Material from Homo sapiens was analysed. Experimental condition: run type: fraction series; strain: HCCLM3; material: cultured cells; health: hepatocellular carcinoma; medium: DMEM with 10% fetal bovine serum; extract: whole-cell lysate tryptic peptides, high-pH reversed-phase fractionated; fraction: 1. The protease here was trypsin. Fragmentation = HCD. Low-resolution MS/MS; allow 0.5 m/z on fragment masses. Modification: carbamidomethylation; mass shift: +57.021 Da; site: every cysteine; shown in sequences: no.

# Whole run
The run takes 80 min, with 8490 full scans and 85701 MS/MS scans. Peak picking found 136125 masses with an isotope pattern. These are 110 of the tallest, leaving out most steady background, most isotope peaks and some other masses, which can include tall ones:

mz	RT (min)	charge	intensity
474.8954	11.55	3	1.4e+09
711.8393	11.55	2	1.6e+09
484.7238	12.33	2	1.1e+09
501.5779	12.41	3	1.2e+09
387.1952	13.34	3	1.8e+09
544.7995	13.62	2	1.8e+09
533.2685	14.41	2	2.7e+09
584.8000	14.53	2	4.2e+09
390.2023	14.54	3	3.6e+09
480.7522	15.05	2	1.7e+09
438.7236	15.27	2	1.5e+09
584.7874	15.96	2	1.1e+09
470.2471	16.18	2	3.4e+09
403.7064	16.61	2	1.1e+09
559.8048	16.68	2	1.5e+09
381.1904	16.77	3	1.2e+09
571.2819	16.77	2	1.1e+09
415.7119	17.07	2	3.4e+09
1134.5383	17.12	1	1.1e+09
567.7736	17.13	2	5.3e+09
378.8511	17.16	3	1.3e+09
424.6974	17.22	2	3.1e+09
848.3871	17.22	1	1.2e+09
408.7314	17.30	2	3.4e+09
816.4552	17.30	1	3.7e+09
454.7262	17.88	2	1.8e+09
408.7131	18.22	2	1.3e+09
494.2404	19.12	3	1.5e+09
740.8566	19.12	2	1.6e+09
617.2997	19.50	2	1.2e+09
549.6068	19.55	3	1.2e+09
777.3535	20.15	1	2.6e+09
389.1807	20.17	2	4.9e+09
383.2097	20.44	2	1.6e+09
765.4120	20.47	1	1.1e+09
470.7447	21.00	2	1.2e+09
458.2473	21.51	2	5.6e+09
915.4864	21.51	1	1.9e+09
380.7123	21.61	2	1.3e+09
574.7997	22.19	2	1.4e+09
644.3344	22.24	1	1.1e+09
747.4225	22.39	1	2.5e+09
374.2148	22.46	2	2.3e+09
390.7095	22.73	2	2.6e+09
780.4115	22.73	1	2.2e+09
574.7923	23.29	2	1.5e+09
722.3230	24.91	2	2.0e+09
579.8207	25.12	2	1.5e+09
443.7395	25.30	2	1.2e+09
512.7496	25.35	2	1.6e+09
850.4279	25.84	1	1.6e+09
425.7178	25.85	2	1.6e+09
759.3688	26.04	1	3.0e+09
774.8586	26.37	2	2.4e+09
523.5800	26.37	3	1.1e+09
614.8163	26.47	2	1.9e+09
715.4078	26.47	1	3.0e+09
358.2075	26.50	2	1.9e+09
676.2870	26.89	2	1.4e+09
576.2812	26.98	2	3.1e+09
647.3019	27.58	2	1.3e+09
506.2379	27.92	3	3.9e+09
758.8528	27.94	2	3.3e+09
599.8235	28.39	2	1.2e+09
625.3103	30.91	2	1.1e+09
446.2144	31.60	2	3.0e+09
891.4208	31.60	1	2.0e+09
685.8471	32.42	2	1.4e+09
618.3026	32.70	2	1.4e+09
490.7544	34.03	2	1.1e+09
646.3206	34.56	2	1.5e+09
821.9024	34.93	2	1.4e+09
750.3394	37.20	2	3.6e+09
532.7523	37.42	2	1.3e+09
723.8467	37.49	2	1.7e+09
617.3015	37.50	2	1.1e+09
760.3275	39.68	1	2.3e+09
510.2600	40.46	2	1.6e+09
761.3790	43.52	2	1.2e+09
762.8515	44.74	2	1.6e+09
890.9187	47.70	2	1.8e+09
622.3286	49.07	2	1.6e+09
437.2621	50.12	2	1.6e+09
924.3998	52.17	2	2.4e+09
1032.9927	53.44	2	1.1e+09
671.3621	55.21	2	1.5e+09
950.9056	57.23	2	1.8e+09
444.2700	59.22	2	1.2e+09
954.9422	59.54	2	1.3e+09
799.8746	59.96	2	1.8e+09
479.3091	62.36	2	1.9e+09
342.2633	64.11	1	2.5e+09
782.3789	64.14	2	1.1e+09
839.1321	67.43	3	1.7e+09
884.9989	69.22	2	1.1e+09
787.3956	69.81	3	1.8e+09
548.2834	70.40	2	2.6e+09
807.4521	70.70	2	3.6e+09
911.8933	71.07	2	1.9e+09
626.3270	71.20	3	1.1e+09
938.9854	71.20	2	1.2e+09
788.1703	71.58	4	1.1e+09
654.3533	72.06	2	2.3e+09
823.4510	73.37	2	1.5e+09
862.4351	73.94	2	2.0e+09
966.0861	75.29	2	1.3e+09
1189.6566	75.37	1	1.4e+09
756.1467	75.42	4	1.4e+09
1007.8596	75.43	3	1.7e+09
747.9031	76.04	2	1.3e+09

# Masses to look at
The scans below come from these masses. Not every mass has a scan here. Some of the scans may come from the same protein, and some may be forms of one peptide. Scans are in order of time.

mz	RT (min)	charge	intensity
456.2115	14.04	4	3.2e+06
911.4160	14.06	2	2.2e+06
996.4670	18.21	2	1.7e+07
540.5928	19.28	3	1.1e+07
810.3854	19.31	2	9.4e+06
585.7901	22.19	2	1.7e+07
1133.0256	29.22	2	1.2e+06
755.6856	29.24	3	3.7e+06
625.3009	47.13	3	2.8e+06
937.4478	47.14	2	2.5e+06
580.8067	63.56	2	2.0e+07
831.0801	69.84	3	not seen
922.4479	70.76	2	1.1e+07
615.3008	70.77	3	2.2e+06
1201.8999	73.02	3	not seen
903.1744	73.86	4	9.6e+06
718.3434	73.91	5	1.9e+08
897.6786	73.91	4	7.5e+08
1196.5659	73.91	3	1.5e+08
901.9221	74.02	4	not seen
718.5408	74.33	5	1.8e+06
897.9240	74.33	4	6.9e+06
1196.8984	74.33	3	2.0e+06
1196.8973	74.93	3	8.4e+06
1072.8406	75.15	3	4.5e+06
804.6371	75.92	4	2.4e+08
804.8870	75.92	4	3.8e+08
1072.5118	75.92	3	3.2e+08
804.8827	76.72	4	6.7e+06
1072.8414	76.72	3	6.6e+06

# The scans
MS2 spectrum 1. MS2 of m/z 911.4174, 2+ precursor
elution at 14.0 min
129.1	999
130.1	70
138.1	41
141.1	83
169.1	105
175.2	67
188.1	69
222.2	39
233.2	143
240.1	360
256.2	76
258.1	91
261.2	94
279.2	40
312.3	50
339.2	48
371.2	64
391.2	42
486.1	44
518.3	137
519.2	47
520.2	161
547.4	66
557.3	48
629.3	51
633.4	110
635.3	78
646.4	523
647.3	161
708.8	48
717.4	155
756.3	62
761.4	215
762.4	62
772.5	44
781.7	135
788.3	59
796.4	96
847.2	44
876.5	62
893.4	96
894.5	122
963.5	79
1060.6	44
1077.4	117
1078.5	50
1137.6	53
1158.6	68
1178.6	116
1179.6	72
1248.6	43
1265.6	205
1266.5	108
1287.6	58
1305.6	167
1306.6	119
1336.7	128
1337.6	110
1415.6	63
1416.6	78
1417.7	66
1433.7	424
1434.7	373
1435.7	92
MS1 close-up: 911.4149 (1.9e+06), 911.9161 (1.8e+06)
Rank 1: MEKPASTNSDDVRDEK
Certainty: very strong
Protein: Glucose-6-phosphate 1-dehydrogenase (G6PD, P11413)
Fragment ions:
129.1 → y_1-H2O
233.2 → a_2
258.1 → y_2-H2O
261.2 → b_2
371.2 → b_3-H2O
391.2 → y_3
547.4 → y_4
557.3 → b_5
629.3 → y_5-NH3
633.4 → y_11²⁺
646.4 → y_5
647.3 → y_5 13C
717.4 → a_7 or y_13²⁺
761.4 → y_6
762.4 → y_6 13C
772.5 → y_14-H2O²⁺
781.7 → y_14²⁺
876.5 → y_7
963.5 → y_8
1060.6 → y_9-NH3
1077.4 → y_9
1078.5 → y_9 13C
1158.6 → b_11-H2O
1178.6 → y_10
1179.6 → y_10 13C
1248.6 → y_11-NH3
1265.6 → y_11
1266.5 → y_11 13C
1336.7 → y_12
1337.6 → y_12 13C
1415.6 → y_13-H2O
1416.6 → y_13-NH3
1417.7 → y_13-NH3 13C
1433.7 → y_13
1434.7 → y_13 13C

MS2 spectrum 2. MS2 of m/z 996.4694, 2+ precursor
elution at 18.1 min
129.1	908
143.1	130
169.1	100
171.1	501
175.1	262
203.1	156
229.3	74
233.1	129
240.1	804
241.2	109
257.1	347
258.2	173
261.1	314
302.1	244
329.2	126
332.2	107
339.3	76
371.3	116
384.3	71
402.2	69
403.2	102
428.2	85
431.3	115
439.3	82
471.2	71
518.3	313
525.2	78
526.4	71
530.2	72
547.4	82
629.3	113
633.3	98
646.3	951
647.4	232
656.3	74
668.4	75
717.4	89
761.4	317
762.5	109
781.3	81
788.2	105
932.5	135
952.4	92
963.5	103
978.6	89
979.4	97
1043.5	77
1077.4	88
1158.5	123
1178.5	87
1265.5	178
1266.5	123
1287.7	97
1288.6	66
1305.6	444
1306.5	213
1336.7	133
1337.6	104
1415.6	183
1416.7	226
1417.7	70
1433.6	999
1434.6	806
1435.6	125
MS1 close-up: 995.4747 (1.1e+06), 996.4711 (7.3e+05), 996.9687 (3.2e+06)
Against scan 1, the neutral mass is about 170.10 Da heavier. Recurring here: scan 1's y_8, y_9, y_10, y_11, y_11²⁺, y_12, y_13 and y_14²⁺. Moved by the same mass: scan 1's b_2 to 431.3 (b_4 here).
Rank 1: VAMEKPASTNSDDVRDEK
Certainty: very strong
Protein: Glucose-6-phosphate 1-dehydrogenase (G6PD, P11413)
Fragment ions:
129.1 → y_1-H2O
143.1 → a_2
171.1 → b_2
302.1 → b_3
403.2 → a_4
431.3 → b_4
547.4 → y_4
629.3 → y_5-NH3
633.3 → y_11²⁺
646.3 → y_5
647.4 → y_5 13C
656.3 → b_6
717.4 → y_13²⁺
761.4 → y_6
762.5 → y_6 13C
781.3 → y_14²⁺
963.5 → y_8
1077.4 → y_9
1178.5 → y_10
1265.5 → y_11
1266.5 → y_11 13C
1336.7 → y_12
1337.6 → y_12 13C
1415.6 → y_13-H2O
1433.6 → y_13
1434.6 → y_13 13C

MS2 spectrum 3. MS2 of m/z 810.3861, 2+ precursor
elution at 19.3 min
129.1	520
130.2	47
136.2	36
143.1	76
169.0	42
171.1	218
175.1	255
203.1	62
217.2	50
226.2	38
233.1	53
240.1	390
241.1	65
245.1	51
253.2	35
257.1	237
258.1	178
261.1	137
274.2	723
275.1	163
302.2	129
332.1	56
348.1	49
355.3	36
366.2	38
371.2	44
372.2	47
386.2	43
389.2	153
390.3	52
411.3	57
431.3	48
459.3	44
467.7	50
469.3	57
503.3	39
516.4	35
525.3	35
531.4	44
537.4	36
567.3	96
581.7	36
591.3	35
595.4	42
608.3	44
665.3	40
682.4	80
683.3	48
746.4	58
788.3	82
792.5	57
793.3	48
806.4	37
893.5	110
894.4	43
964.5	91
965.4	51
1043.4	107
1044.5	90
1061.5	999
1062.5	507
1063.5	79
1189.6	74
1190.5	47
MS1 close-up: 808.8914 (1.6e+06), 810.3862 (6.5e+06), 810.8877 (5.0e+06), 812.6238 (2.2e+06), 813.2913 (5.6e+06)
Compared with scan 2, the neutral mass is about 372.17 Da lighter. Recurring here: that scan's b_2, b_3 and b_4. Shifted by that mass: that scan's y_4 to 175.1 (y_1 here), y_6 to 389.2 (y_3 here), y_8 to 591.3 (y_5 here), y_10 to 806.4 (y_7 here), y_11 to 893.5 (y_8 here).
Rank 1: VAMEKPASTNSDDVR
Certainty: very strong
Protein: Glucose-6-phosphate 1-dehydrogenase (G6PD, P11413)
Fragment ions:
143.1 → a_2
171.1 → b_2
175.1 → y_1
257.1 → y_2-NH3
274.2 → y_2 or a_3
302.2 → b_3
371.2 → y_3-H2O
372.2 → y_3-NH3
389.2 → y_3
390.3 → y_3 13C
431.3 → b_4
591.3 → y_5
595.4 → y_11²⁺
788.3 → y_7-H2O
806.4 → y_7
893.5 → y_8
894.4 → y_8 13C
964.5 → y_9
965.4 → y_9 13C
1043.4 → y_10-H2O
1061.5 → y_10
1062.5 → y_10 13C
1189.6 → y_11
1190.5 → y_11 13C

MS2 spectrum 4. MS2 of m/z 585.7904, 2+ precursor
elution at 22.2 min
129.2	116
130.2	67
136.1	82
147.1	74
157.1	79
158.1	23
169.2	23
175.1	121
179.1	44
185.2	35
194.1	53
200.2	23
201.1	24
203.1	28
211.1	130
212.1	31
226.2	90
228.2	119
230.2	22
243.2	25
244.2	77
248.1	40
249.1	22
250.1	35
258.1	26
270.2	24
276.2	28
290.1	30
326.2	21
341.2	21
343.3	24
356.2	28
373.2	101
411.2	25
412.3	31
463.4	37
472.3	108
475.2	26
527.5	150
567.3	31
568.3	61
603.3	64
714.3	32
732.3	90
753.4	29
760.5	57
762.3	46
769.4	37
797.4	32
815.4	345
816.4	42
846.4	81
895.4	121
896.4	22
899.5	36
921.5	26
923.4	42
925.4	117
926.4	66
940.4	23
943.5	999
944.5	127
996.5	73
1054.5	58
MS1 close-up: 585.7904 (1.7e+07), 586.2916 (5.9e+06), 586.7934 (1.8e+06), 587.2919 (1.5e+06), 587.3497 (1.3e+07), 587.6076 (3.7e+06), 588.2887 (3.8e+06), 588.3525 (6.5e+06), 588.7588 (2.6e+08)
Rank 1: unassigned

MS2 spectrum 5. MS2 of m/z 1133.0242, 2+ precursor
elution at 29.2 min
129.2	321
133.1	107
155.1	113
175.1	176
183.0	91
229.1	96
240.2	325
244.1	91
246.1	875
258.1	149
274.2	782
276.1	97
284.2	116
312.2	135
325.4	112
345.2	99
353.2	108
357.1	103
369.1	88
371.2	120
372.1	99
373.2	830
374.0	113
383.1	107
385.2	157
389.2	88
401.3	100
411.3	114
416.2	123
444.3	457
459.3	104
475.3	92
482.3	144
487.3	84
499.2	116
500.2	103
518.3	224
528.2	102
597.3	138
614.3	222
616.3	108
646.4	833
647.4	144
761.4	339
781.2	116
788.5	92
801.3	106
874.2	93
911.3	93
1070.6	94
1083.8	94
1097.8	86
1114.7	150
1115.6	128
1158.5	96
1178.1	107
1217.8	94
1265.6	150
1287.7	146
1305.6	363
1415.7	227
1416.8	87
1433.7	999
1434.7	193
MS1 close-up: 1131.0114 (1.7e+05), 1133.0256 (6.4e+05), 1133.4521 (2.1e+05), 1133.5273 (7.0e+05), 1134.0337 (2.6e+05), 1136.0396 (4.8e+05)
Relative to scan 2, this peptide measures about 273.11 Da heavier. Recurring here: scan 2's y_5, y_6, y_11 and y_13. Shifted by that mass: scan 2's b_2 to 444.3 (b_4 here).
Rank 1: CLVAMEKPASTNSDDVRDEK
Certainty: very strong
Protein: Glucose-6-phosphate 1-dehydrogenase (G6PD, P11413)
Fragment ions:
129.2 → y_1-H2O
133.1 → a_1
246.1 → a_2
274.2 → b_2
276.1 → y_2
345.2 → a_3
373.2 → b_3
374.0 → b_3 13C
416.2 → a_4
444.3 → b_4
646.4 → y_5
647.4 → y_5 13C
761.4 → y_6
1265.6 → y_11
1415.7 → y_13-H2O
1416.8 → y_13-H2O 13C
1433.7 → y_13
1434.7 → y_13 13C

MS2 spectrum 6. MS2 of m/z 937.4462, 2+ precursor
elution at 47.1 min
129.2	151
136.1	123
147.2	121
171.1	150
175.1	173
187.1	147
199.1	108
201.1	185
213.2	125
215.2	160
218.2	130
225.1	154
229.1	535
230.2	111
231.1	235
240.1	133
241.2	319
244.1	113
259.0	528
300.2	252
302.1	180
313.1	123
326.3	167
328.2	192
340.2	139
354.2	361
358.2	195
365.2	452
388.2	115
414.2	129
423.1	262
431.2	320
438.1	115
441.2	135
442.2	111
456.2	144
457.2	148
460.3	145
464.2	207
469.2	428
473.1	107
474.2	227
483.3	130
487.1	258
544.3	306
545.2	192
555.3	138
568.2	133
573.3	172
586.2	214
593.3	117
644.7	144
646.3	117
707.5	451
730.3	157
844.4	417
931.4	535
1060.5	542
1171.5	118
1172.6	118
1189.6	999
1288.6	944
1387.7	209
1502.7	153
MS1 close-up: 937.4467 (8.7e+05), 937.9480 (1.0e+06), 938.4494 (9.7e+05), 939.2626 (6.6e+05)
Rank 1: EELDVVEESHYIQQR
Certainty: very strong
Protein: DNA excision repair protein ERCC-6-like (ERCC6L, Q2NKX8)
Fragment ions:
136.1 → immonium Y
175.1 → y_1
231.1 → a_2
241.2 → b_2-H2O
259.0 → b_2
354.2 → b_3-H2O
414.2 → y_3-NH3
431.2 → y_3
469.2 → b_4-H2O
487.1 → b_4
544.3 → y_4
568.2 → b_5-H2O
586.2 → b_5
707.5 → y_5
844.4 → y_6
931.4 → y_7
1060.5 → y_8
1171.5 → y_9-H2O
1189.6 → y_9
1288.6 → y_10
1387.7 → y_11
1502.7 → y_12

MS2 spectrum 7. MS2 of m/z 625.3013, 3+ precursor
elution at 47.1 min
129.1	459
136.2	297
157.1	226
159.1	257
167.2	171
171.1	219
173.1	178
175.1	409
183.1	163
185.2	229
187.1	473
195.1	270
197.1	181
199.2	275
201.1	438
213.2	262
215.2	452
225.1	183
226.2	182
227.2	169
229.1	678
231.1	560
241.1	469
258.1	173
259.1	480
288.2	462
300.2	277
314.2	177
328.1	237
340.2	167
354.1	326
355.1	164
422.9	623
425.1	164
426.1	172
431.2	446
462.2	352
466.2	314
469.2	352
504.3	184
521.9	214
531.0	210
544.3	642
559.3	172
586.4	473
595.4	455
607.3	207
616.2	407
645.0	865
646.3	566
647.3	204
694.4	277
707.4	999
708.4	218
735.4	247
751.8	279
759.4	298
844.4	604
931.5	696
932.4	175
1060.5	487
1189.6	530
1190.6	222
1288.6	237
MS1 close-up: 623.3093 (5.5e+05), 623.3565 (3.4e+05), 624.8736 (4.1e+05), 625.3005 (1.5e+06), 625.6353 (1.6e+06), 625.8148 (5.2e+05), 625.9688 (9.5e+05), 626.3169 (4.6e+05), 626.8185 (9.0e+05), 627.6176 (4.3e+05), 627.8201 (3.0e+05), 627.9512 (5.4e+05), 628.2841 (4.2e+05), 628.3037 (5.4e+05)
Same neutral mass as scan 6, in a different charge state and at about the same time. Shared peaks include scan 6's y_3, y_4, y_5, y_6, y_7, y_8, y_9 and y_10.
Rank 1: EELDVVEESHYIQQR
Certainty: very strong
Protein: DNA excision repair protein ERCC-6-like (ERCC6L, Q2NKX8)
Fragment ions:
136.2 → immonium Y
157.1 → y_1-H2O
175.1 → y_1
231.1 → a_2
241.1 → b_2-H2O
259.1 → b_2
422.9 → y_6²⁺
431.2 → y_3
466.2 → y_7²⁺
469.2 → b_4-H2O
521.9 → y_8-H2O²⁺
531.0 → y_8²⁺
544.3 → y_4
586.4 → b_5
595.4 → y_9²⁺
645.0 → y_10²⁺
694.4 → y_11²⁺
707.4 → y_5
708.4 → y_5 13C
751.8 → y_12²⁺
844.4 → y_6
931.5 → y_7
932.4 → y_7 13C
1060.5 → y_8
1189.6 → y_9
1190.6 → y_9 13C
1288.6 → y_10

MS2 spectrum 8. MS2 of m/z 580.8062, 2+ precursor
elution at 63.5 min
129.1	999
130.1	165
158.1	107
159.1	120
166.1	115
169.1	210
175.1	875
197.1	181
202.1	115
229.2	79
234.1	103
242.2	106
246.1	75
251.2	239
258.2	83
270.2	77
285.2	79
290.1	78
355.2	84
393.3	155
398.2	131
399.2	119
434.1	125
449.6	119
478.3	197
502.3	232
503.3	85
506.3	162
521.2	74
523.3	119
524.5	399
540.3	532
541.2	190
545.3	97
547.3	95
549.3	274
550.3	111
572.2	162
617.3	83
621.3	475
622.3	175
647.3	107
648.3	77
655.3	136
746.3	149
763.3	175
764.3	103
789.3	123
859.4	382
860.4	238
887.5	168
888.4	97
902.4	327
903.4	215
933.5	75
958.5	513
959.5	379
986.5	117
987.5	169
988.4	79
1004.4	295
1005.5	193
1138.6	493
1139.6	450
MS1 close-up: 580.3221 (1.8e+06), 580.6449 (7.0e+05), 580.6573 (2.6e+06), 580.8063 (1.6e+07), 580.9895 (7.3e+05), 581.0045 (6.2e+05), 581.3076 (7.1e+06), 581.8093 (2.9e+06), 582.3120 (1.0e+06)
Rank 1: LKLEDFFAR + a sodium ion in place of a proton (+21.982 Da) (site open)
Certainty: strong
Protein: Glucose-6-phosphate 1-dehydrogenase (G6PD, P11413)
Fragment ions:
158.1 → y_1-NH3
175.1 → y_1
229.2 → y_2-NH3
242.2 → b_2
246.1 → y_2
355.2 → b_3
393.3 → y_3
506.3 → b_4
523.3 → y_4-NH3
524.5 → y_8²⁺
540.3 → y_4
541.2 → y_4 13C
621.3 → b_5
622.3 → b_5 13C
655.3 → y_5
789.3 → y_6-NH3
986.5 → b_8

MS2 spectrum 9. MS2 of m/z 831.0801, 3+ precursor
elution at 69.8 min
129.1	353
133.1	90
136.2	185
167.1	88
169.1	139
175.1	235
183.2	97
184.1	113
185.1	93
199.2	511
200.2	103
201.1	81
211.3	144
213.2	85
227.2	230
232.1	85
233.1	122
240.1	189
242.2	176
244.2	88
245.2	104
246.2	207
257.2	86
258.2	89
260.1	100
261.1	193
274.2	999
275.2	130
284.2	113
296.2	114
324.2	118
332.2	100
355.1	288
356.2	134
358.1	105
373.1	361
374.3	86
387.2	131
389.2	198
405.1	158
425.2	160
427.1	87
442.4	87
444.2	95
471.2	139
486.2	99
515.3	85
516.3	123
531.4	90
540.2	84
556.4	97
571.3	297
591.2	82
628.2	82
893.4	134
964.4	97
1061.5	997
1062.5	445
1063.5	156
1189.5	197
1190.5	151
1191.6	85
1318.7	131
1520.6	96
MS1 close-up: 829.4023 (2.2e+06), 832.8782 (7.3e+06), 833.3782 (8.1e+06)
Against scan 3, the neutral mass is about 871.46 Da heavier. Recurring here: scan 3's y_1, y_3, y_5, y_8, y_9 and y_10.
Rank 1: LLQMLCLVAMEKPASTNSDDVR
Certainty: very strong
Protein: Glucose-6-phosphate 1-dehydrogenase (G6PD, P11413)
Fragment ions:
175.1 → y_1
199.2 → a_2
227.2 → b_2
257.2 → y_2-NH3
274.2 → y_2
296.2 → y_5²⁺
355.1 → b_3
389.2 → y_3
486.2 → b_4 or y_4-H2O
531.4 → y_10²⁺
571.3 → a_5
591.2 → y_5
893.4 → y_8
964.4 → y_9
1061.5 → y_10
1062.5 → y_10 13C
1189.5 → y_11 or y_21²⁺
1318.7 → y_12
1520.6 → y_14

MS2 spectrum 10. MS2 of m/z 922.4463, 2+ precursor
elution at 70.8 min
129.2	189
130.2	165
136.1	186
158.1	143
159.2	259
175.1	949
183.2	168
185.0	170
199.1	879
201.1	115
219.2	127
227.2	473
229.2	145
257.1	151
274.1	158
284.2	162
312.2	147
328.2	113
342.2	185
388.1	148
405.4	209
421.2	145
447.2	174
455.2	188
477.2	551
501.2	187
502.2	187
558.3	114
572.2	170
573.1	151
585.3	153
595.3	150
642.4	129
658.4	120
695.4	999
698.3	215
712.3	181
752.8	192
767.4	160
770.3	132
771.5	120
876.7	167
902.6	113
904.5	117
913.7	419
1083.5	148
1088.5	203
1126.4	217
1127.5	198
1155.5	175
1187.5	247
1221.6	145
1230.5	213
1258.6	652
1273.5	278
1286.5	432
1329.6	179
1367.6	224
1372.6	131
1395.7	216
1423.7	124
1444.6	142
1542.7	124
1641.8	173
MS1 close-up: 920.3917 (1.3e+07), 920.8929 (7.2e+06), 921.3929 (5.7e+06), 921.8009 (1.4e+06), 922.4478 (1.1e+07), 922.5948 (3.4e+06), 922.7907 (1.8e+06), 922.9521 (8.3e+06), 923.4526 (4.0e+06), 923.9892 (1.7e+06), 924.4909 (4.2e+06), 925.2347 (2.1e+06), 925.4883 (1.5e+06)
Rank 1: LILDVFCGSQMHFVR with a sodium ion in place of a proton (+21.982 Da); the site is not settled
Certainty: strong
Protein: Glucose-6-phosphate 1-dehydrogenase (G6PD, P11413)
Fragment ions:
158.1 → y_1-NH3
175.1 → y_1
199.1 → a_2
227.2 → b_2
257.1 → y_2-NH3
274.1 → y_2
312.2 → a_3
421.2 → y_3
477.2 → b_4
558.3 → y_4 or b_5-H2O
695.4 → a_6
712.3 → b_12²⁺
752.8 → y_12²⁺
904.5 → y_7
913.7 → parent-H2O²⁺
1155.5 → b_10
1258.6 → a_11
1286.5 → b_11
1367.6 → y_11
1423.7 → b_12
1542.7 → a_13
1641.8 → a_14

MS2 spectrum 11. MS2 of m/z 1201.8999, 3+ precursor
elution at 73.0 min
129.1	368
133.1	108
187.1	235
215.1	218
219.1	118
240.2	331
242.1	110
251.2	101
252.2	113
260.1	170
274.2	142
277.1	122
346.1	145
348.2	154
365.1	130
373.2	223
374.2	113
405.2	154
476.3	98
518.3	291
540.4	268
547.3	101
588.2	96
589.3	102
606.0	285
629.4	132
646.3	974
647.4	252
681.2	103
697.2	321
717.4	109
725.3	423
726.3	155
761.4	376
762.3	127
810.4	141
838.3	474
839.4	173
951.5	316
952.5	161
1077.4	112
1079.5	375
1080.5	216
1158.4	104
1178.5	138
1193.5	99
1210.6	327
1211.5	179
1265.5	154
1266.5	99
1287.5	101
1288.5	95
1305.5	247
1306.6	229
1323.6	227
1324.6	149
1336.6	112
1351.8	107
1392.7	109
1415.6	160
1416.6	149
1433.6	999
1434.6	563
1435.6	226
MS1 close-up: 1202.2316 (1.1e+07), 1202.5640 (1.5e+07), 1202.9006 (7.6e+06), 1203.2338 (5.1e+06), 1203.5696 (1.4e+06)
Compared with scan 5, this peptide measures about 1338.64 Da heavier. Shared peaks include that scan's y_5, y_6, y_11 and y_13.
Rank 1: DVMQNHLLQMLCLVAM[+15.9949]EKPASTNSDDVRDEK
Certainty: very strong
Protein: Glucose-6-phosphate 1-dehydrogenase (G6PD, P11413)
Fragment ions:
129.1 → y_1-H2O
187.1 → a_2
215.1 → b_2
274.2 → y_4²⁺
346.1 → b_3
373.2 → y_3-H2O
476.3 → b_8²⁺
540.4 → b_9²⁺
547.3 → y_4
588.2 → b_5
606.0 → b_10²⁺
646.3 → y_5
647.4 → y_5 13C
717.4 → y_13²⁺
725.3 → b_6
726.3 → b_6 13C
761.4 → y_6
762.3 → y_6 13C
810.4 → a_7
838.3 → b_7
839.4 → b_7 13C
951.5 → b_8
952.5 → b_8 13C
1077.4 → y_9
1079.5 → b_9
1080.5 → b_9 13C
1178.5 → y_10
1193.5 → b_10-NH3
1210.6 → b_10
1211.5 → b_10 13C
1265.5 → y_11
1266.5 → y_11 13C
1323.6 → b_11
1324.6 → b_11 13C
1336.6 → y_12
1415.6 → y_13-H2O
1433.6 → y_13
1434.6 → y_13 13C

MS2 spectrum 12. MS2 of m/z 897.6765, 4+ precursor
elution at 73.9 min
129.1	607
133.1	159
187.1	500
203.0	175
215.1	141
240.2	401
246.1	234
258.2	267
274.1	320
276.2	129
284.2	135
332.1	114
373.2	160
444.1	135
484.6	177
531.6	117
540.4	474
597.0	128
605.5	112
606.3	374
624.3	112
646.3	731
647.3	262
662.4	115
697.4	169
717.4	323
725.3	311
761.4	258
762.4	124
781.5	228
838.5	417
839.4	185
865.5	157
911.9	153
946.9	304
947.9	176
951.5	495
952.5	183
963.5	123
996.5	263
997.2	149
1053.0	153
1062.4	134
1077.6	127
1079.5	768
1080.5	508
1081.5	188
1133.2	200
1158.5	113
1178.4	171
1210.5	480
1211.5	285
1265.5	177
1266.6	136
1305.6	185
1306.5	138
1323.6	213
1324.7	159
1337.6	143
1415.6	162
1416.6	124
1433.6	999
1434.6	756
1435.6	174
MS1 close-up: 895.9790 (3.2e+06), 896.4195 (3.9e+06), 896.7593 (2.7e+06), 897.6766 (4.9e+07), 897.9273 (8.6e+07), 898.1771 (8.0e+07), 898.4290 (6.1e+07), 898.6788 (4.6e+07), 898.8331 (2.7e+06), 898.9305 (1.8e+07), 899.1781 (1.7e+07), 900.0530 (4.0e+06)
Against scan 11, this peptide measures about 16.00 Da lighter. Shared peaks include scan 11's b_11, y_4²⁺, y_5, y_6, y_10, y_11, y_13 and y_13²⁺.
Rank 1: DVMQNHLLQMLCLVAMEKPASTNSDDVRDEK
Certainty: very strong
Protein: Glucose-6-phosphate 1-dehydrogenase (G6PD, P11413)
Fragment ions:
129.1 → y_1-H2O
187.1 → a_2
215.1 → b_2
274.1 → y_4²⁺
276.2 → y_2
373.2 → y_3-H2O
540.4 → b_9²⁺
646.3 → y_5
647.3 → y_5 13C
662.4 → b_11²⁺
717.4 → y_13²⁺
725.3 → b_6
761.4 → y_6
762.4 → y_6 13C
781.5 → y_14²⁺
838.5 → b_7
839.4 → b_7 13C
946.9 → y_17²⁺
951.5 → b_8
952.5 → b_8 13C
963.5 → y_8
996.5 → y_18²⁺
1053.0 → y_19²⁺
1062.4 → b_9-NH3
1079.5 → b_9
1080.5 → b_9 13C
1133.2 → y_20²⁺
1158.5 → y_30³⁺
1178.4 → y_10
1210.5 → b_10
1211.5 → b_10 13C
1265.5 → y_11
1266.6 → y_11 13C
1305.6 → b_11-H2O
1306.5 → b_11-H2O 13C
1323.6 → b_11
1324.7 → b_11 13C
1415.6 → y_13-H2O
1433.6 → y_13
1434.6 → y_13 13C

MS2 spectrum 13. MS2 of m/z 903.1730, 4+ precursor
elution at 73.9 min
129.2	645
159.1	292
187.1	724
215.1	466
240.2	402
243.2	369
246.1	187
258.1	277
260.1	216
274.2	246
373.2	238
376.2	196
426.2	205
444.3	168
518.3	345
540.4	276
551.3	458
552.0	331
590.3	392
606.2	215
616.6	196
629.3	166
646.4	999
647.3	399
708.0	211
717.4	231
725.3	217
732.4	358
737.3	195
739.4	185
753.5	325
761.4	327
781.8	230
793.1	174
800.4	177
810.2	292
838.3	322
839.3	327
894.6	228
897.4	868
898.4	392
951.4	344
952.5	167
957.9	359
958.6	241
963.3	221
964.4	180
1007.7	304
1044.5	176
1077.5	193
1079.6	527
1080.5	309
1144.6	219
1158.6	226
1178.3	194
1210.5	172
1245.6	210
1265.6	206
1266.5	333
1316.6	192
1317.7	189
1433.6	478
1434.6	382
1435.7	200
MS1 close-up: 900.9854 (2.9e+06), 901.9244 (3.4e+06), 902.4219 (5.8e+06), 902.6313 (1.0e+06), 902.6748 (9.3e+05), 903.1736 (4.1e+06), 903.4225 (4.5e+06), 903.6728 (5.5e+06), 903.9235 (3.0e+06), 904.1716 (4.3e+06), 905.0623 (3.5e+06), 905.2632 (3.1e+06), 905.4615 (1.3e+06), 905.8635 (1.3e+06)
Rank 1: not identified

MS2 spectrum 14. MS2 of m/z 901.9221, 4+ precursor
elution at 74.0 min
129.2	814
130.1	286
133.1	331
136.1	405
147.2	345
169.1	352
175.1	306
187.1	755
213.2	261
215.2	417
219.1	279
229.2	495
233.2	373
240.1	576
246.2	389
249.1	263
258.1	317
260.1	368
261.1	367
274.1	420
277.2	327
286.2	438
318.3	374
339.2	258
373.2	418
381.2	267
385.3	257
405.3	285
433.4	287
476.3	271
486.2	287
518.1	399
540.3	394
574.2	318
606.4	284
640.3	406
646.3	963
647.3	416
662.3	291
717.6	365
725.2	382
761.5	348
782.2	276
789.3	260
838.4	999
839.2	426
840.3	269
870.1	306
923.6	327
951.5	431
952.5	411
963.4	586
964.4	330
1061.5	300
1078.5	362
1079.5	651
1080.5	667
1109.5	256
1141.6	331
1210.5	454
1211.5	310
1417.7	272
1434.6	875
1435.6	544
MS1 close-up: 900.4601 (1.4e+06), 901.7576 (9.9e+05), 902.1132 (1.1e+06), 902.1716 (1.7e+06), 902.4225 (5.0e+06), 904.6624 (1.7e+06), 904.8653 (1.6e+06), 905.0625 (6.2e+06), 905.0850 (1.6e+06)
Compared with scan 11, the neutral mass is about 0.98 Da heavier. The peaks in common include scan 11's b_7, b_8, b_8²⁺, b_9, b_9²⁺, b_10, y_4²⁺ and y_5.
Rank 1: DVMQNHLLQMLCLVAM[+15.9949]EKPASTN[+0.9840]SDDVRDEK
Certainty: strong
Protein: Glucose-6-phosphate 1-dehydrogenase (G6PD, P11413)
Fragment ions:
147.2 → y_1
187.1 → a_2
215.2 → b_2
274.1 → y_4²⁺
381.2 → y_6²⁺
476.3 → b_8²⁺
540.3 → b_9²⁺
646.3 → y_5
647.3 → y_5 13C
662.3 → b_11²⁺
725.2 → b_6
761.5 → y_6 or y_20³⁺
782.2 → y_14²⁺
838.4 → b_7
839.2 → b_7 13C
951.5 → b_8
963.4 → y_8
964.4 → y_8 13C
1061.5 → y_19²⁺ or b_9-H2O
1078.5 → y_9
1079.5 → b_9
1141.6 → y_20²⁺
1210.5 → b_10
1211.5 → b_10 13C
1417.7 → y_13-NH3
1434.6 → y_13
1435.6 → y_13 13C

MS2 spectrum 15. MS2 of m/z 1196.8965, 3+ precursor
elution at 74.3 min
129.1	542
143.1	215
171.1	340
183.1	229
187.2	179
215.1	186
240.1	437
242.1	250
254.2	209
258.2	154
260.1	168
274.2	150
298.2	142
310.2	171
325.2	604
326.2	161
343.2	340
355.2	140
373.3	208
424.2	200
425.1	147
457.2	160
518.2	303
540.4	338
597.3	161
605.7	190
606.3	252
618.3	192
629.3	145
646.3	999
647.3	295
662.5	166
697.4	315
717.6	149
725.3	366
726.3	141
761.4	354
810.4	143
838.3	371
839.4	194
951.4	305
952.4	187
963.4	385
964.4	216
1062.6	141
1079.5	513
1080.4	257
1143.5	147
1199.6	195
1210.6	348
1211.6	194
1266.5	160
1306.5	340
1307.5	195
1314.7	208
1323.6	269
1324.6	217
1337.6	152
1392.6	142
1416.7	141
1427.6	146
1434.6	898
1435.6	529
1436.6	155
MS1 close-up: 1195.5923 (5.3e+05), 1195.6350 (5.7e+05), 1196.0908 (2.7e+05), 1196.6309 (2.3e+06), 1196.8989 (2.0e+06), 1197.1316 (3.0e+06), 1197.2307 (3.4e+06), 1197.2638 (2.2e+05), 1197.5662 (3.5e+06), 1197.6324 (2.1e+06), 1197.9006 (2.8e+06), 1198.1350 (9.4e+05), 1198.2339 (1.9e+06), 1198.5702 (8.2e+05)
Relative to scan 12, the neutral mass is about 0.99 Da heavier. The peaks in common include that scan's b_9²⁺, b_10, b_11, b_11²⁺, y_4²⁺, y_5, y_6 and y_8.
Rank 1: DVMQNHLLQMLCLVAMEKPASTN[+0.9840]SDDVRDEK
Certainty: strong
Protein: Glucose-6-phosphate 1-dehydrogenase (G6PD, P11413)
Fragment ions:
129.1 → y_1-H2O
215.1 → b_2
258.2 → y_2-H2O
274.2 → y_4²⁺
457.2 → b_4-NH3
540.4 → b_9²⁺
629.3 → y_5-NH3
646.3 → y_5
647.3 → y_5 13C
662.5 → b_11²⁺
725.3 → b_6
726.3 → b_6 13C
761.4 → y_6
810.4 → a_7
838.3 → b_7
839.4 → b_7 13C
951.4 → b_8
952.4 → b_8 13C
963.4 → y_8
964.4 → y_8 13C
1062.6 → b_9-NH3
1079.5 → b_9
1080.4 → b_9 13C
1210.6 → b_10
1211.6 → b_10 13C
1266.5 → y_11
1323.6 → b_11
1324.6 → b_11 13C
1337.6 → y_12
1416.7 → y_13-H2O
1434.6 → y_13
1435.6 → y_13 13C

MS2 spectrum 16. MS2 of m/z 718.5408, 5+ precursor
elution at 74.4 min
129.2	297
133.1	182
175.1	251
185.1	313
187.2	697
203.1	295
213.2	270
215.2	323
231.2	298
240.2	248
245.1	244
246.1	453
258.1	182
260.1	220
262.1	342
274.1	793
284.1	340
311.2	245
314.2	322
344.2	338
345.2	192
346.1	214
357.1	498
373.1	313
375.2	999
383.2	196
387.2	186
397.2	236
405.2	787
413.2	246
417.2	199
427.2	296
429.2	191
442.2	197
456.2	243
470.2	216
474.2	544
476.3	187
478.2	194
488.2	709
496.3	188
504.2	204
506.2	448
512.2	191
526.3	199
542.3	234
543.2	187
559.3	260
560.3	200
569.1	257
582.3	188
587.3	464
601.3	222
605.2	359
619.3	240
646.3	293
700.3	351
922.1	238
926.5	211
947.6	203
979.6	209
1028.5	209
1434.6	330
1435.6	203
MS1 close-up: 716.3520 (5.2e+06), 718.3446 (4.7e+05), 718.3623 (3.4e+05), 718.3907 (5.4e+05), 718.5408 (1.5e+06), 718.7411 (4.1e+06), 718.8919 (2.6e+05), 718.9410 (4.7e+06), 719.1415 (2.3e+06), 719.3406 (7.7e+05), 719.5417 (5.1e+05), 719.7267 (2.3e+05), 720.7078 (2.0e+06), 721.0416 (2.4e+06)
Rank 1: DVMQNHLLQMLCLVAMEKPASTN[+0.9840]SDDVRDEK
Certainty: weak
Protein: Glucose-6-phosphate 1-dehydrogenase (G6PD, P11413), if the peptide is right
Fragment ions:
129.2 → y_1-H2O
187.2 → a_2
215.2 → b_2
258.1 → y_2-H2O
274.1 → y_4²⁺
346.1 → b_3
456.2 → b_4-H2O
474.2 → b_4
476.3 → b_8²⁺
646.3 → y_5
947.6 → y_17²⁺
1434.6 → y_13
1435.6 → y_13 13C

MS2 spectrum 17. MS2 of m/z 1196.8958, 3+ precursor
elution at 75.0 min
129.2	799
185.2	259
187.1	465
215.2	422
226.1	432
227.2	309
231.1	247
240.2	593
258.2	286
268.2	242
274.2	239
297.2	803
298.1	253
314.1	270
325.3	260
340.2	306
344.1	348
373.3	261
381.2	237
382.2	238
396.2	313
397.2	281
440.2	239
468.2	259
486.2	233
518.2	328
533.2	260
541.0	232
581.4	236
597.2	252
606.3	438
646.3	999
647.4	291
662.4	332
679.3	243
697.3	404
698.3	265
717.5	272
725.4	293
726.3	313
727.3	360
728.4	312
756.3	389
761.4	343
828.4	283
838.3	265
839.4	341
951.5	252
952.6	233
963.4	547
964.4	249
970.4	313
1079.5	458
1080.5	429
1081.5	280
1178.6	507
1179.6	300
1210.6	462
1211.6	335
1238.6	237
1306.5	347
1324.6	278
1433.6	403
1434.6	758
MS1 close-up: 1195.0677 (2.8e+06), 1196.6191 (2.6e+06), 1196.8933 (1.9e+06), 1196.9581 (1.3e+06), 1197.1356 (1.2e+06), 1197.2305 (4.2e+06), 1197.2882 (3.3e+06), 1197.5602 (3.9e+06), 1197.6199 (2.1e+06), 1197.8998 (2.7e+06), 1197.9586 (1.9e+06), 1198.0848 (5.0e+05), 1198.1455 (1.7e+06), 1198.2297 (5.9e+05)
Same precursor as scan 15. A modification may sit on another residue here, which would move the fragments between the two sites. The peaks in common include that scan's b_2, y_4²⁺, y_5, y_6 and y_8.
Rank 1: DVMQN[+0.9840]HLLQMLCLVAMEKPASTNSDDVRDEK
Certainty: weak
Runners-up: DVMQ[+0.9840]NHLLQMLCLVAMEKPASTNSDDVRDEK (very weak); DVMQNHLLQ[+0.9840]MLCLVAMEKPASTNSDDVRDEK (very weak); DVMQNHLLQMLCLVAMEKPASTN[+0.9840]SDDVRDEK (very weak)
Protein: Glucose-6-phosphate 1-dehydrogenase (G6PD, P11413)
Fragment ions under the best match:
187.1 → a_2
215.2 → b_2
258.2 → y_2-H2O
274.2 → y_4²⁺
381.2 → y_6²⁺
541.0 → b_9²⁺
606.3 → b_10²⁺
646.3 → y_5
647.4 → y_5 13C
717.5 → y_13²⁺
726.3 → b_6
761.4 → y_6
838.3 → b_22³⁺
839.4 → b_7
963.4 → y_8
964.4 → y_8 13C
1178.6 → y_10
1179.6 → y_10 13C
1324.6 → b_11
1433.6 → y_13

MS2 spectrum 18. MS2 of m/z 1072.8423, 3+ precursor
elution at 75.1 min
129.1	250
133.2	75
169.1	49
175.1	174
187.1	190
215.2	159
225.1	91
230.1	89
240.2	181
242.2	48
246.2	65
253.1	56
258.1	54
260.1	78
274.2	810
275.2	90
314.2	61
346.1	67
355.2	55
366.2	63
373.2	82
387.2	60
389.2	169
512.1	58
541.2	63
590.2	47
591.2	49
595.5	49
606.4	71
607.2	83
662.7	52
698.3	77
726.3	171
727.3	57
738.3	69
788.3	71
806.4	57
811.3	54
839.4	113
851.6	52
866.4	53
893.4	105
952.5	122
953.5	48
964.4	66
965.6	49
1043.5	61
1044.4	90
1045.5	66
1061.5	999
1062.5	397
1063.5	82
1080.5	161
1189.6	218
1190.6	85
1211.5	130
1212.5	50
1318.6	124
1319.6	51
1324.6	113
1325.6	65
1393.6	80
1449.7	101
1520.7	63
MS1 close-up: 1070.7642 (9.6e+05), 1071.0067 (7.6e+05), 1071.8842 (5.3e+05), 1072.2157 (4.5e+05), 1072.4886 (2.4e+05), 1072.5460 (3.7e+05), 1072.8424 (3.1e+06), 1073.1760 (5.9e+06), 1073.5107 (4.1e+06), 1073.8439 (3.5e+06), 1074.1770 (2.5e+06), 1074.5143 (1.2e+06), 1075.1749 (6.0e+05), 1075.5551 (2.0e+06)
Against scan 15, the neutral mass is about 372.16 Da lighter. Recurring here: that scan's b_2 and b_11²⁺. Moved by the same mass: scan 15's y_5 to 274.2 (y_2 here), y_6 to 389.2 (y_3 here), y_8 to 591.2 (y_5 here).
Rank 1: DVMQN[+0.9840]HLLQMLCLVAMEKPASTNSDDVR
Certainty: strong
Runners-up: DVMQ[+0.9840]NHLLQMLCLVAMEKPASTNSDDVR (very weak)
Protein: Glucose-6-phosphate 1-dehydrogenase (G6PD, P11413)
Fragment ions under the best match:
175.1 → y_1
187.1 → a_2
215.2 → b_2
274.2 → y_2
346.1 → b_3
389.2 → y_3
591.2 → y_5
595.5 → y_11²⁺
606.4 → b_10²⁺
662.7 → b_11²⁺
698.3 → a_6
726.3 → b_6
727.3 → b_6 13C
788.3 → y_7-H2O
806.4 → y_7
811.3 → a_7
839.4 → b_7
893.4 → y_8
952.5 → b_8
953.5 → b_8 13C
964.4 → y_9
965.6 → y_9 13C
1043.5 → y_10-H2O
1044.4 → y_10-NH3
1045.5 → y_10-NH3 13C
1061.5 → y_10
1062.5 → y_10 13C
1080.5 → b_9
1189.6 → y_11
1190.6 → y_11 13C
1211.5 → b_10
1212.5 → b_10 13C
1318.6 → y_12
1319.6 → y_12 13C
1324.6 → b_11
1325.6 → b_11 13C
1449.7 → y_13
1520.7 → y_14

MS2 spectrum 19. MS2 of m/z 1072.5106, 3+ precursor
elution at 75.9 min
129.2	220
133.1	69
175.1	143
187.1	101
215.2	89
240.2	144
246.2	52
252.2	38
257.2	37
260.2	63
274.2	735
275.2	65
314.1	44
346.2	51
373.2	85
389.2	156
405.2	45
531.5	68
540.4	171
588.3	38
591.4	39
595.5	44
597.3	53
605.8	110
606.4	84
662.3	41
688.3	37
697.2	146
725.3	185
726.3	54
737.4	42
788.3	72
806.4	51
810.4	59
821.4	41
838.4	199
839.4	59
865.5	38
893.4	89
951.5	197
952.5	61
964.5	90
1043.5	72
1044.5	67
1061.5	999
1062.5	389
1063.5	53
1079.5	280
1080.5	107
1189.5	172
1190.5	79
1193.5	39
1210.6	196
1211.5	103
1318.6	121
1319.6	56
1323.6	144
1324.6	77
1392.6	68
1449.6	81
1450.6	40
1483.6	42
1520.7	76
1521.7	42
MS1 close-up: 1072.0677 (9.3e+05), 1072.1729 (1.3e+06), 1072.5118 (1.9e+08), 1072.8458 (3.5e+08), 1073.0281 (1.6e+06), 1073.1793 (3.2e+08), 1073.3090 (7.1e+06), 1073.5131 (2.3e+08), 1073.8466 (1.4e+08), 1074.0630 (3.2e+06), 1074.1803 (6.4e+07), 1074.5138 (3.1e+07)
Compared with scan 18, this peptide measures about 1.00 Da lighter. Recurring here: scan 18's y_7, y_8, y_9, y_10, y_11²⁺, y_12, y_13 and y_14.
Rank 1: DVMQNHLLQMLCLVAMEKPASTNSDDVR
Certainty: very strong
Protein: Glucose-6-phosphate 1-dehydrogenase (G6PD, P11413)
Fragment ions:
175.1 → y_1
187.1 → a_2
215.2 → b_2
257.2 → y_2-NH3
274.2 → y_2
346.2 → b_3
389.2 → y_3
540.4 → b_9²⁺
588.3 → b_5
591.4 → y_5
595.5 → y_11²⁺
605.8 → b_10²⁺
662.3 → b_11²⁺
688.3 → y_6-NH3
725.3 → b_6
726.3 → b_6 13C
788.3 → y_7-H2O
806.4 → y_7
821.4 → b_7-NH3
838.4 → b_7
893.4 → y_8
951.5 → b_8
952.5 → b_8 13C
964.5 → y_9
1043.5 → y_10-H2O
1061.5 → y_10
1062.5 → y_10 13C
1079.5 → b_9
1080.5 → b_9 13C
1189.5 → y_11 or y_21²⁺
1193.5 → b_10-NH3
1210.6 → b_10
1211.5 → b_10 13C
1318.6 → y_12
1319.6 → y_12 13C
1323.6 → b_11
1324.6 → b_11 13C
1449.6 → y_13
1450.6 → y_13 13C
1483.6 → b_12
1520.7 → y_14
1521.7 → y_14 13C

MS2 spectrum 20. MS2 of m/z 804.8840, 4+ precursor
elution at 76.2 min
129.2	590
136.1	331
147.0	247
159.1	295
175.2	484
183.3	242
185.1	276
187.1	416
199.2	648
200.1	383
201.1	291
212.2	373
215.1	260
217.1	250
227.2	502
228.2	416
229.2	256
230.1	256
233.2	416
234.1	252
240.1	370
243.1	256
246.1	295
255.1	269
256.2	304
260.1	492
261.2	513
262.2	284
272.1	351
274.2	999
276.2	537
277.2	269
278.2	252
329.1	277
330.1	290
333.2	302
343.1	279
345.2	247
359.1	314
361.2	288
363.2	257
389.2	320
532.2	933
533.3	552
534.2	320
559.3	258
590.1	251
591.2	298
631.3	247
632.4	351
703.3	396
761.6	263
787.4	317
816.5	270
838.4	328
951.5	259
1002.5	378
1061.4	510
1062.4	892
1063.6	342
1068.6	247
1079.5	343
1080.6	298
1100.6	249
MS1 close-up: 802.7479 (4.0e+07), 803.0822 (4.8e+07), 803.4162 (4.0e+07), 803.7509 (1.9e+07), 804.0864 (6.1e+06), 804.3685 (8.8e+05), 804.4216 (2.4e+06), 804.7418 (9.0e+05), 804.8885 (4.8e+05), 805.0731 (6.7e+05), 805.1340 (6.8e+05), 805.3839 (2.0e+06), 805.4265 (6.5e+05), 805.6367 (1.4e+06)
The same neutral mass as scan 18, in a different charge state. A modification may sit on another residue here, which would move the fragments between the two sites. The peaks in common include that scan's b_2, y_1, y_2, y_3 and y_5.
Rank 1: DVMQNHLLQMLCLVAMEKPASTN[+0.9840]SDDVR
Certainty: moderate
Runners-up: DVMQNHLLQMLCLVAMEKPASTNSDDVR with an M+1 precursor (very weak)
Protein: Glucose-6-phosphate 1-dehydrogenase (G6PD, P11413), if the peptide is right
Fragment ions under the best match:
175.2 → y_1
187.1 → a_2
215.1 → b_2
256.2 → y_2-H2O
274.2 → y_2
363.2 → b_6²⁺
389.2 → y_3
591.2 → y_5
761.6 → y_14²⁺
838.4 → b_7
951.5 → b_8
1062.4 → y_10
1063.6 → y_10 13C
1079.5 → b_9
1080.6 → b_9 13C

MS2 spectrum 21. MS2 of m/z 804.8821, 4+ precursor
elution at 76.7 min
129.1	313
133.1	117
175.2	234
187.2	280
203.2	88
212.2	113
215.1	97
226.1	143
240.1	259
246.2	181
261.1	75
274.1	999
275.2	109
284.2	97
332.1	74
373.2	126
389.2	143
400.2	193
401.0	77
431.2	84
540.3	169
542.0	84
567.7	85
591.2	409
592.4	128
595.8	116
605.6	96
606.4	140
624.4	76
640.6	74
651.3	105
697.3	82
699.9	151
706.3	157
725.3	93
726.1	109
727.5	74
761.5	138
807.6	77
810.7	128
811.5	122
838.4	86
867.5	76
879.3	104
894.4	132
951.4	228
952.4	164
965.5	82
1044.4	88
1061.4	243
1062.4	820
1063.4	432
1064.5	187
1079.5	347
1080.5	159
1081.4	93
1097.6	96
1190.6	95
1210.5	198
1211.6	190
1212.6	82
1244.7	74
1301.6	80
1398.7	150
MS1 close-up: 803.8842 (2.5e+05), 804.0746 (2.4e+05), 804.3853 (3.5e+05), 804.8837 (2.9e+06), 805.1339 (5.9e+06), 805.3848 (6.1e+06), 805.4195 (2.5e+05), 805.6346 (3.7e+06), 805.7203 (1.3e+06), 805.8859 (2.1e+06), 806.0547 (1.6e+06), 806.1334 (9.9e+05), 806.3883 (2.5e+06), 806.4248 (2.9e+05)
Same neutral mass as scan 18, in a different charge state, but 2 min later. A modification may sit on another residue here, which would move the fragments between the two sites. The peaks in common include that scan's b_2, y_1, y_2, y_3, y_5 and y_11²⁺.
Rank 1: DVMQNHLLQMLCLVAMEKPASTN[+0.9840]SDDVR
Certainty: very strong
Protein: Glucose-6-phosphate 1-dehydrogenase (G6PD, P11413)
Fragment ions:
175.2 → y_1
215.1 → b_2
274.1 → y_2
389.2 → y_3
540.3 → b_9²⁺
591.2 → y_5
592.4 → y_5 13C
595.8 → y_11²⁺
706.3 → y_6
725.3 → b_6
726.1 → y_13²⁺
761.5 → y_14²⁺
810.7 → y_15²⁺
838.4 → b_7
867.5 → y_16²⁺
894.4 → y_8
951.4 → b_8
952.4 → b_8 13C
965.5 → y_9
1044.4 → y_10-H2O
1062.4 → y_10
1063.4 → y_10 13C
1079.5 → b_9
1080.5 → b_9 13C
1190.6 → y_11
1210.5 → b_10
1211.6 → b_10 13C
1301.6 → y_12-H2O

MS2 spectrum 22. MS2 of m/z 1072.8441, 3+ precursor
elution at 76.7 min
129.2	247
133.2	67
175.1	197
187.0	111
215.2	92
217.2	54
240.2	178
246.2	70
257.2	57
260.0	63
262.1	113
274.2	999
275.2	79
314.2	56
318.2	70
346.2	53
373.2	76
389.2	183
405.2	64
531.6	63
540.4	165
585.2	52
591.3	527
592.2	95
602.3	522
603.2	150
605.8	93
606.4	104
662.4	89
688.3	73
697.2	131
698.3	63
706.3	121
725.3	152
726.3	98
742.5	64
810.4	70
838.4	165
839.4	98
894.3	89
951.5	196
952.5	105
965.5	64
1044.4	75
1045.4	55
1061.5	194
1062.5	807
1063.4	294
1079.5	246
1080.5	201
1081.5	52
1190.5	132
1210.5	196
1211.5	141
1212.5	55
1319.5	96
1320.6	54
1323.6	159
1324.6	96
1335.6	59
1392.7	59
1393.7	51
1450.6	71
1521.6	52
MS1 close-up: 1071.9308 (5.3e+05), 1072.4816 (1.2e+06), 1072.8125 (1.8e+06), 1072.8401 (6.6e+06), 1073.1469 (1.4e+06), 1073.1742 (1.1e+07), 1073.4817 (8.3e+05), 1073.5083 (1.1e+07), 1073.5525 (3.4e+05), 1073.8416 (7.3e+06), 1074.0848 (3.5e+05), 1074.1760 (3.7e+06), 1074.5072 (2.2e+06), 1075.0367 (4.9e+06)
Same precursor as scan 18, but 2 min later. A modification may sit on another residue here, which would move the fragments between the two sites. The peaks in common include scan 18's b_2, b_3, b_11²⁺, y_1, y_2, y_3 and y_5.
Rank 1: DVMQNHLLQMLCLVAMEKPASTN[+0.9840]SDDVR
Certainty: very strong
Protein: Glucose-6-phosphate 1-dehydrogenase (G6PD, P11413)
Fragment ions:
175.1 → y_1
187.0 → a_2
215.2 → b_2
257.2 → y_2-NH3
274.2 → y_2
318.2 → a_3
346.2 → b_3
389.2 → y_3
540.4 → b_9²⁺
591.3 → y_5
592.2 → y_5 13C
605.8 → b_10²⁺
662.4 → b_11²⁺
688.3 → y_6-H2O
697.2 → a_6
706.3 → y_6
725.3 → b_6
742.5 → b_12²⁺
810.4 → a_7
838.4 → b_7
839.4 → b_7 13C
894.3 → y_8
951.5 → b_8
952.5 → b_8 13C
965.5 → y_9
1044.4 → y_10-H2O
1045.4 → y_10-H2O 13C
1061.5 → b_9-H2O
1062.5 → y_10
1063.4 → y_10 13C
1079.5 → b_9
1080.5 → b_9 13C
1190.5 → y_11
1210.5 → b_10
1211.5 → b_10 13C
1319.5 → y_12
1320.6 → y_12 13C
1323.6 → b_11
1324.6 → b_11 13C
1450.6 → y_13
1521.6 → y_14

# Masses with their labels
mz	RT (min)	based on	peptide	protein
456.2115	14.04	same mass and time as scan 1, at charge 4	MEKPASTNSDDVRDEK	G6PD
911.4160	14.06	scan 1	MEKPASTNSDDVRDEK	G6PD
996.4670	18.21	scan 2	VAMEKPASTNSDDVRDEK	G6PD
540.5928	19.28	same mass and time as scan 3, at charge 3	VAMEKPASTNSDDVR	G6PD
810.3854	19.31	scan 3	VAMEKPASTNSDDVR	G6PD
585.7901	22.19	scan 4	unknown	-
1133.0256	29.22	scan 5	CLVAMEKPASTNSDDVRDEK	G6PD
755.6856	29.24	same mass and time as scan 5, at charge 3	CLVAMEKPASTNSDDVRDEK	G6PD
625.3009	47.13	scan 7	EELDVVEESHYIQQR	ERCC6L
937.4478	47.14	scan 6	EELDVVEESHYIQQR	ERCC6L
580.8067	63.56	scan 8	LKLEDFFAR with a sodium ion in place of a proton (+21.982 Da); the site is not settled	G6PD
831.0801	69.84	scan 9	LLQMLCLVAMEKPASTNSDDVR	G6PD
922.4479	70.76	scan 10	LILDVFCGSQMHFVR and a sodium ion in place of a proton (+21.982 Da), position not fixed by the fragments	G6PD
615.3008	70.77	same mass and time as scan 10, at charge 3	LILDVFCGSQMHFVR with a sodium ion in place of a proton (+21.982 Da) (unlocalised)	G6PD
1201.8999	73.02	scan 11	DVMQNHLLQMLCLVAM[+15.9949]EKPASTNSDDVRDEK	G6PD
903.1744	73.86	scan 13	unknown	-
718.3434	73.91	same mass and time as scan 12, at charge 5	DVMQNHLLQMLCLVAMEKPASTNSDDVRDEK	G6PD
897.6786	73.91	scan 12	DVMQNHLLQMLCLVAMEKPASTNSDDVRDEK	G6PD
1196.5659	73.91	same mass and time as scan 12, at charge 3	DVMQNHLLQMLCLVAMEKPASTNSDDVRDEK	G6PD
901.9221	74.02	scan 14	DVMQNHLLQMLCLVAM[+15.9949]EKPASTN[+0.9840]SDDVRDEK	G6PD
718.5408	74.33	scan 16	DVMQNHLLQMLCLVAMEKPASTN[+0.9840]SDDVRDEK (only a guess)	G6PD, if the peptide is right
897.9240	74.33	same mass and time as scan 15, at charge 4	DVMQNHLLQMLCLVAMEKPASTN[+0.9840]SDDVRDEK	G6PD
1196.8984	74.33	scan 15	DVMQNHLLQMLCLVAMEKPASTN[+0.9840]SDDVRDEK	G6PD
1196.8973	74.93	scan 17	DVMQN[+0.9840]HLLQMLCLVAMEKPASTNSDDVRDEK (site uncertain)	G6PD
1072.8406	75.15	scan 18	DVMQN[+0.9840]HLLQMLCLVAMEKPASTNSDDVR (site uncertain)	G6PD
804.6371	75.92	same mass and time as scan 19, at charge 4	DVMQNHLLQMLCLVAMEKPASTNSDDVR	G6PD
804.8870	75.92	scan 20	DVMQNHLLQMLCLVAMEKPASTN[+0.9840]SDDVR (uncertain)	G6PD, if the peptide is right
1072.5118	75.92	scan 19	DVMQNHLLQMLCLVAMEKPASTNSDDVR	G6PD
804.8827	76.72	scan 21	DVMQNHLLQMLCLVAMEKPASTN[+0.9840]SDDVR	G6PD
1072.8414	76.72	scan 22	DVMQNHLLQMLCLVAMEKPASTN[+0.9840]SDDVR	G6PD

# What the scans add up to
- Scans 1, 2, 3, 5, 8, 9, 10, 11, 12, 14, 15, 17, 18, 19, 21 and 22: 9 peptides of Glucose-6-phosphate 1-dehydrogenase (G6PD, P11413). These scans cover residues 96-104, 258-288 and 440-454 of its 515 residues. Scans 16 and 20 may belong here too.